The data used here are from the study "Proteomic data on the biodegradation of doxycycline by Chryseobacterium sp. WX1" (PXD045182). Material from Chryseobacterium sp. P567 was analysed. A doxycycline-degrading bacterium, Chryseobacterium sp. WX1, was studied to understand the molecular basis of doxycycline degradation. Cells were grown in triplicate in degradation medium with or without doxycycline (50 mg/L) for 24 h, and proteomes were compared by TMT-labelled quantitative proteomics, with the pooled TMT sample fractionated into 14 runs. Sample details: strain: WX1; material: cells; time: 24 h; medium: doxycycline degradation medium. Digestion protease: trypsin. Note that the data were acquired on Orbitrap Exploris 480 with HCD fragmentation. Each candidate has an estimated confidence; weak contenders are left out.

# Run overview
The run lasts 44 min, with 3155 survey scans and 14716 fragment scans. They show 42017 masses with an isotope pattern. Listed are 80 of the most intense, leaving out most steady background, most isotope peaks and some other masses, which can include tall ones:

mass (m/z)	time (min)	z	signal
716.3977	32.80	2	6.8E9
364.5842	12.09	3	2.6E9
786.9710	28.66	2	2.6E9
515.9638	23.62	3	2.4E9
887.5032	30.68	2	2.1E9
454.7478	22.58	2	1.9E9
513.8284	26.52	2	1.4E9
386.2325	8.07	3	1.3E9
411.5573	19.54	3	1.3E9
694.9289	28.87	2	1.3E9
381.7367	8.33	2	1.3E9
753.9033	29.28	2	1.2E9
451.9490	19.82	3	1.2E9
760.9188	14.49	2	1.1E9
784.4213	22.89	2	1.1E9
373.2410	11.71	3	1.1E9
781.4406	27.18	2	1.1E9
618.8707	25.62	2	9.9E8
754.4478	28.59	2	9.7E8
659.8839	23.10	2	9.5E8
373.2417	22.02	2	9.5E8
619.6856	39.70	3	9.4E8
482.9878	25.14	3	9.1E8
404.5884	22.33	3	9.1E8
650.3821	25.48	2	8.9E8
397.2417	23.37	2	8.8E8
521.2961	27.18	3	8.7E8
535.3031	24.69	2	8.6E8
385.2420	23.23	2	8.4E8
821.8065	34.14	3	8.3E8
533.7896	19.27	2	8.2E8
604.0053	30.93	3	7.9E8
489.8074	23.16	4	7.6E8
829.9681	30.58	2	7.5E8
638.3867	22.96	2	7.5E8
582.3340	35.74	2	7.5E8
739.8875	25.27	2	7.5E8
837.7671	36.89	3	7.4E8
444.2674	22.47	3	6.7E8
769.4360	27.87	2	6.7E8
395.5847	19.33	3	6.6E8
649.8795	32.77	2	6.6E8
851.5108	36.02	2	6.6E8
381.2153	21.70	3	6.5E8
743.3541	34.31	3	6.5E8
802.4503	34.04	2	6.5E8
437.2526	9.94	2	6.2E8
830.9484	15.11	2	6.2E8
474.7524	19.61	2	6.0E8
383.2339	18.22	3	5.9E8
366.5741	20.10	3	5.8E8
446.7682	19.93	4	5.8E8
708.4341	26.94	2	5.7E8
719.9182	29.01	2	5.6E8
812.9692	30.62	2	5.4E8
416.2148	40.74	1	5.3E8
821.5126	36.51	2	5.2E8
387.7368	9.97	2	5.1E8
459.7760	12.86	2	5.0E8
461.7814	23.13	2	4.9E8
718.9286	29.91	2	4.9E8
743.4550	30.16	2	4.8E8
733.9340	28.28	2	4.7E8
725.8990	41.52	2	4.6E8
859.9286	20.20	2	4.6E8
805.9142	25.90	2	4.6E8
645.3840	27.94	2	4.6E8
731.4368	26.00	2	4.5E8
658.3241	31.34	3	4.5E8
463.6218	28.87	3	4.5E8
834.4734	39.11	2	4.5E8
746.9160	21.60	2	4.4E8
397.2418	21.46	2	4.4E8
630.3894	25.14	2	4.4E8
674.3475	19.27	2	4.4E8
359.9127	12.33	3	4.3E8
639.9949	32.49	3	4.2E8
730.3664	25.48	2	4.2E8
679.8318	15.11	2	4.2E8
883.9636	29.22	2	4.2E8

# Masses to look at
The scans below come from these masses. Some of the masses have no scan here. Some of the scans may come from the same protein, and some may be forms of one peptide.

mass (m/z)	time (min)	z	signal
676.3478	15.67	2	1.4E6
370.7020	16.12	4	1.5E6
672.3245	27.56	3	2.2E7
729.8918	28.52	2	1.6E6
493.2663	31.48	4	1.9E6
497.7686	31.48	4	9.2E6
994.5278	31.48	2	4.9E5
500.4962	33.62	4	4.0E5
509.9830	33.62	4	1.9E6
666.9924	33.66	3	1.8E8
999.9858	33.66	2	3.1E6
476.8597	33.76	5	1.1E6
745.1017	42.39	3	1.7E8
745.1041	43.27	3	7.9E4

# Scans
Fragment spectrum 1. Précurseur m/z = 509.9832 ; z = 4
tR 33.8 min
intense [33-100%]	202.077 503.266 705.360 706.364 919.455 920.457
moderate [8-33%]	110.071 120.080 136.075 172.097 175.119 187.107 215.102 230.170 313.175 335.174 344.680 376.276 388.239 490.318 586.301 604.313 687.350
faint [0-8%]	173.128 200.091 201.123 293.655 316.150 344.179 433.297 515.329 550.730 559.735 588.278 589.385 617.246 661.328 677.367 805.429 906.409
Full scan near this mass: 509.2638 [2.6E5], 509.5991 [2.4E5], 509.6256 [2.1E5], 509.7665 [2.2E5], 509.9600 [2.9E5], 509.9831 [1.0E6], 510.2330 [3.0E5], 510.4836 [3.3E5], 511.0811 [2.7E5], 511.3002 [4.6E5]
Explained peaks:
175.119 → y1 +R
559.735 → y9++
617.246 → y10++ +D
388.239 → b2 +(tmt)-GT
503.266 → b3 +D
604.313 → b4 +T
705.360 → b5 +T
919.455 → b7 +VD
550.730 → y9-H2O++
586.301 → b4-H2O
687.350 → b5-H2O
677.367 → a5
316.150 → internal TVD
120.080 → Imm-F
230.170 → intact tag
Rank 1: (tmt)-GTDTTVDVVEGMQFDR with a calcium ion in place of two protons (+37.947 Da); the site is not settled
ID confidence: 40%
Competing matches: something else (prob. 60%)

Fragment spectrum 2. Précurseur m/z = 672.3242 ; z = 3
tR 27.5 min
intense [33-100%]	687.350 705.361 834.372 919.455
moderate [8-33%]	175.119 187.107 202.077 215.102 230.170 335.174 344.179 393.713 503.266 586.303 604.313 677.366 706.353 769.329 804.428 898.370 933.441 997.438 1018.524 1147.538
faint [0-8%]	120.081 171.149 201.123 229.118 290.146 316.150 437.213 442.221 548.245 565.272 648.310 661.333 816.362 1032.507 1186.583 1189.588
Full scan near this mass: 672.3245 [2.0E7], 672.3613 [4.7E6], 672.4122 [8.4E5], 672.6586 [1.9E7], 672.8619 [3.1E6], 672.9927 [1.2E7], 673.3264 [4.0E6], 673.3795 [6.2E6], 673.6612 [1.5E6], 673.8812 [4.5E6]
Explained peaks:
175.119 → y1 +R
290.146 → y2 +D
437.213 → y3 +F
565.272 → y4 +Q
769.329 → y6 +GM(ox)
898.370 → y7 +E
997.438 → y8 +V
503.266 → b3 +(tmt)-GTD
604.313 → b4 +T
705.361 → b5 +T
804.428 → b6 +V
919.455 → b7 +D
1018.524 → b8 +V
548.245 → y4-NH3
648.310 → y5-CH4SO
834.372 → y7-CH4SO
933.441 → y8-CH4SO
1032.507 → y9-CH4SO
1147.538 → y10-CH4SO
586.303 → b4-H2O
687.350 → b5-H2O
677.366 → a5
187.107 → internal VD-CO
201.123 → internal TV
215.102 → internal VD
229.118 → internal VE
316.150 → internal TVD
120.081 → Imm-F
230.170 → intact tag
Rank 1: (tmt)-GTDTTVDVVEGM(ox)QFDR
ID confidence: 99%

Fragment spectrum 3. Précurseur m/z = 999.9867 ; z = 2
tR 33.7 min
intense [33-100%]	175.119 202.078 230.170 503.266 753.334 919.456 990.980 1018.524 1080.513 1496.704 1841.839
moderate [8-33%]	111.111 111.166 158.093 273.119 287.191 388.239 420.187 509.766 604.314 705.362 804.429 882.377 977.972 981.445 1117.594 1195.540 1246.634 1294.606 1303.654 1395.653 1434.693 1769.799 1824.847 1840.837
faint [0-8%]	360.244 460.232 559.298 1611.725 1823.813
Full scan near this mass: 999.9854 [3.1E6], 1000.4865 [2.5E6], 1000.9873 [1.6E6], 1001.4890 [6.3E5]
Against scan 2, this peptide measures about 15.99 Da lighter. Shared peaks include that scan's b3, b4, b5, b6, b7, b8 and y1. Shifted by that mass: scan 2's y6 to 753.334, y7 to 882.377, y8 to 981.445.
Explained peaks:
175.119 → y1 +R
753.334 → y6
882.377 → y7 +E
981.445 → y8 +V
1080.513 → y9 +V
1195.540 → y10 +D
1294.606 → y11 +V
1395.653 → y12 +T
1496.704 → y13 +T
1611.725 → y14 +D
287.191 → b1 +(tmt)-G
388.239 → b2 +T
503.266 → b3 +D
604.314 → b4 +T
705.362 → b5 +T
804.429 → b6 +V
919.456 → b7 +D
1018.524 → b8 +V
1117.594 → b9 +V
1246.634 → b10 +E
1303.654 → b11 +G
1434.693 → b12 +M
1824.847 → b15 +QFD
158.093 → y1-NH3
273.119 → y2-NH3
420.187 → y3-NH3
360.244 → a2
990.980 → precursor-H2O++
230.170 → intact tag
Rank 1: (tmt)-GTDTTVDVVEGMQFDR
ID confidence: 99%

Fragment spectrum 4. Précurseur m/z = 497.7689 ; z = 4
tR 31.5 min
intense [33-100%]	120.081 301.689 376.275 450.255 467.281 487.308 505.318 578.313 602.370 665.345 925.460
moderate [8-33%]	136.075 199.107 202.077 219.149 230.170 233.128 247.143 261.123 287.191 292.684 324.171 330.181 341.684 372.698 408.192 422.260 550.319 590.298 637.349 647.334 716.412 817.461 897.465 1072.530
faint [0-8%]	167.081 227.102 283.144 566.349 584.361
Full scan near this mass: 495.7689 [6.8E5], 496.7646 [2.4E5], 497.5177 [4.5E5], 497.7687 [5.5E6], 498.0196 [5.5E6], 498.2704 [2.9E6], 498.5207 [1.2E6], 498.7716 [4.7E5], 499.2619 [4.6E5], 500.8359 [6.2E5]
Explained peaks:
376.275 → y1 +K(tmt)
505.318 → y2 +E
602.370 → y3 +P
301.689 → y3++
716.412 → y4 +N
817.461 → y5 +T
287.191 → b1 +(tmt)-G
450.255 → b2 +Y
578.313 → b3 +Q
665.345 → b4 +S
925.460 → b6 +PY
1072.530 → b7 +F
487.308 → y2-H2O
584.361 → y3-H2O
292.684 → y3-H2O++
647.334 → b4-H2O
422.260 → a2
550.319 → a3
637.349 → a4
897.465 → a6
199.107 → internal PE-CO
219.149 → internal FV-CO
227.102 → internal PE
233.128 → internal PY-CO
247.143 → internal FV
261.123 → internal PY
408.192 → internal PYF
120.081 → Imm-F
136.075 → Imm-Y
230.170 → intact tag
Rank 1: (tmt)-GYQSPYFVTNPEK(tmt)
ID confidence: 99%

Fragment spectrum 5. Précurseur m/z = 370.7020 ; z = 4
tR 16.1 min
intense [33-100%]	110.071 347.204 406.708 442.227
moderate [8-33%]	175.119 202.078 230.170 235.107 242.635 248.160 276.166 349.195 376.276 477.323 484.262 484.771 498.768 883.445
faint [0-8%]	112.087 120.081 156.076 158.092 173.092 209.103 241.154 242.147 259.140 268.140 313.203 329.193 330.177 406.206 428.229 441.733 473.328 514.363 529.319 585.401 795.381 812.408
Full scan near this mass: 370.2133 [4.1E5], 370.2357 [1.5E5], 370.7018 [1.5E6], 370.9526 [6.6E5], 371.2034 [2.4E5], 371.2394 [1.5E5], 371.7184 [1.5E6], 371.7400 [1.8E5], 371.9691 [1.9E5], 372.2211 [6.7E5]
Explained peaks:
175.119 → y1 +R
276.166 → y2 +T
347.204 → y3 +A
484.262 → y4 +H
242.635 → y4++
242.147 → b2++ +(tmt)-D(-h2o)R
349.195 → b4++ +VD
812.408 → b5 +D
406.708 → b5++
883.445 → b6 +A
442.227 → b6++
498.768 → b7++ +L
158.092 → y1-NH3
259.140 → y2-NH3
329.193 → y3-H2O
330.177 → y3-NH3
795.381 → b5-NH3
173.092 → internal AT
209.103 → internal HA
110.071 → Imm-H
112.087 → Imm-R-NH3
230.170 → intact tag
Rank 1: (tmt)-D(-h2o)RVDDALHATR
ID confidence: 70%
Competing matches: (tmt)-DRVD(-h2o)DALHATR (prob. 15%); something else (prob. 15%)

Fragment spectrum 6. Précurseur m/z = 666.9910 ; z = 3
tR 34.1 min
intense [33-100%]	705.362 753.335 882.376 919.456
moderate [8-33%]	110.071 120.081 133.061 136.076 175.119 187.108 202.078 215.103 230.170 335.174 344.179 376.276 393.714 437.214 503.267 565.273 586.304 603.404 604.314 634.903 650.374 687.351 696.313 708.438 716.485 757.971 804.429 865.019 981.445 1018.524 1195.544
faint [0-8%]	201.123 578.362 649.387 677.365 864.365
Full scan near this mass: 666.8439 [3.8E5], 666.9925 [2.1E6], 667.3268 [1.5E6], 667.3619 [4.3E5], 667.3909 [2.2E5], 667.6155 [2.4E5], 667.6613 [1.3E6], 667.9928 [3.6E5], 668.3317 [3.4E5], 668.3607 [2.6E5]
Same neutral mass as scan 3, at another charge and at about the same time. Shared peaks include scan 3's b6, b7, b8, y1, y6, y7, y8 and y10.
Explained peaks:
175.119 → y1 +R
437.214 → y3 +FD
565.273 → y4 +Q
696.313 → y5 +M
753.335 → y6 +G
882.376 → y7 +E
981.445 → y8 +V
1195.544 → y10 +DV
503.267 → b3 +(tmt)-GTD
604.314 → b4 +T
705.362 → b5 +T
804.429 → b6 +V
919.456 → b7 +D
1018.524 → b8 +V
864.365 → y7-H2O
586.304 → b4-H2O
687.351 → b5-H2O
677.365 → a5
187.108 → internal VD-CO
201.123 → internal TV
215.103 → internal VD
120.081 → Imm-F
230.170 → intact tag
Rank 1: (tmt)-GTDTTVDVVEGMQFDR
ID confidence: 99%

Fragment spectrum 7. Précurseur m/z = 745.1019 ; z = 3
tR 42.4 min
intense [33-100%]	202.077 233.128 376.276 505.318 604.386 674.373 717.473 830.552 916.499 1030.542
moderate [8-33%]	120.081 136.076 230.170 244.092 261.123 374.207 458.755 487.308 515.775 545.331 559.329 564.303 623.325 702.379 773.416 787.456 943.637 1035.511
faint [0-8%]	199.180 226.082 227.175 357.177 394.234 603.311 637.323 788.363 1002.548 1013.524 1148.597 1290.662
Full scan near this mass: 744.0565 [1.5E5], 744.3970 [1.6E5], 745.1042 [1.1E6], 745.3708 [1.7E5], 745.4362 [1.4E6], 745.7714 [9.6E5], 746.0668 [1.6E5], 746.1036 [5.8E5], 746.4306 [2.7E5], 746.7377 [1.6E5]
Explained peaks:
376.276 → y1 +K(tmt)
505.318 → y2 +E
604.386 → y3 +V
717.473 → y4 +L
830.552 → y5 +L
943.637 → y6 +I
545.331 → b3 +(tmt)-MLA
674.373 → b4 +E
787.456 → b5 +L
916.499 → b6 +E
1030.542 → b7 +N
1290.662 → b9 +PY
487.308 → y2-H2O
1013.524 → b7-NH3
1002.548 → a7
199.180 → internal IL-CO
226.082 → internal EN-H2O
227.175 → internal IL
233.128 → internal PY-CO
244.092 → internal EN
261.123 → internal PY
357.177 → internal LEN
374.207 → internal PYI
136.076 → Imm-Y
230.170 → intact tag
Rank 1: (tmt)-MLAELENPYILLVEK(tmt)
ID confidence: 99%

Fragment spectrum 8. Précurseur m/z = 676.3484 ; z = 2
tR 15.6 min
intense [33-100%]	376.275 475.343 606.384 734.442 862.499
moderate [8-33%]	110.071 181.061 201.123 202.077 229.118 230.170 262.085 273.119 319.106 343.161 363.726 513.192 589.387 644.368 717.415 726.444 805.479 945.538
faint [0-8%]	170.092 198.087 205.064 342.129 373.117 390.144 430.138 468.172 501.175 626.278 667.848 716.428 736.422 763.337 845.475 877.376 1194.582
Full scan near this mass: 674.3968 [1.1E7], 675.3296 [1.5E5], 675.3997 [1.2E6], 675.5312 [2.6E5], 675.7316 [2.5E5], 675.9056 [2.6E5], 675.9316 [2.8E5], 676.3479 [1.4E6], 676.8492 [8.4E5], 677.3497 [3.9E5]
Explained peaks:
376.275 → y1 +K(tmt)
475.343 → y2 +V
606.384 → y3 +M
734.442 → y4 +Q
805.479 → y5 +A
862.499 → y6 +G
229.118 → b2 +VE
343.161 → b3 +N
716.428 → y4-H2O
717.415 → y4-NH3
845.475 → y6-NH3
945.538 → y7-CH4SO
201.123 → a2
205.064 → internal M(ox)G
262.085 → internal NM(ox)
319.106 → internal NM(ox)G
390.144 → internal NM(ox)GA
230.170 → intact tag
Rank 1: VENM(ox)GAQMVK(tmt)
ID confidence: 99%

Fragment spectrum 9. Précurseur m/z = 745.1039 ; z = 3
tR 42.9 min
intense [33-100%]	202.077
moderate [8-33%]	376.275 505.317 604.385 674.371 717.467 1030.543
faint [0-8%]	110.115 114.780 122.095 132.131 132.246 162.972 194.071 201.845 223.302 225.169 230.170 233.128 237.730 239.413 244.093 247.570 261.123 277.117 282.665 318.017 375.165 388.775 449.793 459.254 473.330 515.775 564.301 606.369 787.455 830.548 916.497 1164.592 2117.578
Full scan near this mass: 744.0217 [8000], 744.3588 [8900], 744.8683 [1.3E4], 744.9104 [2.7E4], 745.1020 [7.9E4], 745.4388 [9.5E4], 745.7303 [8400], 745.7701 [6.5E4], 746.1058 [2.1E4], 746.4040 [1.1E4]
The same precursor as scan 7. Shared peaks include that scan's b5, b6, b7, y1, y2, y3, y4 and y5.
Explained peaks:
376.275 → y1 +K(tmt)
505.317 → y2 +E
604.385 → y3 +V
717.467 → y4 +L
830.548 → y5 +L
674.371 → b4
787.455 → b5 +L
916.497 → b6 +E
1030.543 → b7 +N
375.165 → internal NPY
230.170 → intact tag
Rank 1: (tmt)-MLAELENPYILLVEK(tmt)
ID confidence: 99%

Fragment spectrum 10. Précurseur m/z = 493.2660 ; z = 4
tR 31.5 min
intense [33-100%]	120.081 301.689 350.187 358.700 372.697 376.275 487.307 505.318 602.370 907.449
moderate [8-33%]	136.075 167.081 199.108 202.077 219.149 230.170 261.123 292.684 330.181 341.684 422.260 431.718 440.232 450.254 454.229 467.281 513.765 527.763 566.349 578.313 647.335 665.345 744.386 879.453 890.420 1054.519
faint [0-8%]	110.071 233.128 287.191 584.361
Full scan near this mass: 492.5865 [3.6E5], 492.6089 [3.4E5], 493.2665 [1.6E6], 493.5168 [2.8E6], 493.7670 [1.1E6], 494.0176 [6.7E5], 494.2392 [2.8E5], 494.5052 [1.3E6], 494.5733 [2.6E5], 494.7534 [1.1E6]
Relative to scan 4, this peptide measures about 18.01 Da lighter. Shared peaks include that scan's b1, b2, b3, y1, y2, y3 and y3++. Moved by the same mass: that scan's b4 to 647.335, b6 to 907.449, b7 to 1054.519.
Explained peaks:
376.275 → y1 +K(tmt)
505.318 → y2 +E
602.370 → y3 +P
301.689 → y3++
287.191 → b1 +(tmt)-G
450.254 → b2 +Y
578.313 → b3 +Q
647.335 → b4 +S(-h2o)
744.386 → b5 +P
907.449 → b6 +Y
1054.519 → b7 +F
487.307 → y2-H2O
584.361 → y3-H2O
292.684 → y3-H2O++
890.420 → b6-NH3
422.260 → a2
879.453 → a6
167.081 → internal S(-h2o)P
233.128 → internal PY-CO
261.123 → internal PY
120.081 → Imm-F
136.075 → Imm-Y
230.170 → intact tag
Rank 1: (tmt)-GYQS(-h2o)PYFVTNPEK(tmt)
ID confidence: 65%
Competing matches: something else (prob. 35%)

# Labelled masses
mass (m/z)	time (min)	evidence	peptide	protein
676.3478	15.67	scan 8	VENM(ox)GAQMVK(tmt)	groL
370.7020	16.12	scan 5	(tmt)-D(-h2o)RVDDALHATR (site uncertain)	groL
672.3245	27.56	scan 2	(tmt)-GTDTTVDVVEGM(ox)QFDR	groL
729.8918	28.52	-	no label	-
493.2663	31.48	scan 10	(tmt)-GYQS(-h2o)PYFVTNPEK(tmt) (uncertain)	groL, if the peptide is right
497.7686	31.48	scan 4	(tmt)-GYQSPYFVTNPEK(tmt)	groL
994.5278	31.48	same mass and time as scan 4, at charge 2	(tmt)-GYQSPYFVTNPEK(tmt)	groL
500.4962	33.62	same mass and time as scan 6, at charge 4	(tmt)-GTDTTVDVVEGMQFDR	groL
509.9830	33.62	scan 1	(tmt)-GTDTTVDVVEGMQFDR + a calcium ion in place of two protons (+37.947 Da) (site open) (only a guess)	groL, if the peptide is right
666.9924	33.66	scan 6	(tmt)-GTDTTVDVVEGMQFDR	groL
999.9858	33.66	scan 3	(tmt)-GTDTTVDVVEGMQFDR	groL
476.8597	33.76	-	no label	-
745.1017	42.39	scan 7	(tmt)-MLAELENPYILLVEK(tmt)	groL
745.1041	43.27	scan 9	(tmt)-MLAELENPYILLVEK(tmt)	groL

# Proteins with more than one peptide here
- Scans 2, 3, 4, 5, 6, 7, 8 and 9: 5 peptides of Chaperonin GroEL (groL, A0A411DKB4, Chryseobacterium indologenes). These scans cover residues 65-74, 182-225 and 394-404 of its 541 residues. Scans 1 and 10 may belong here too.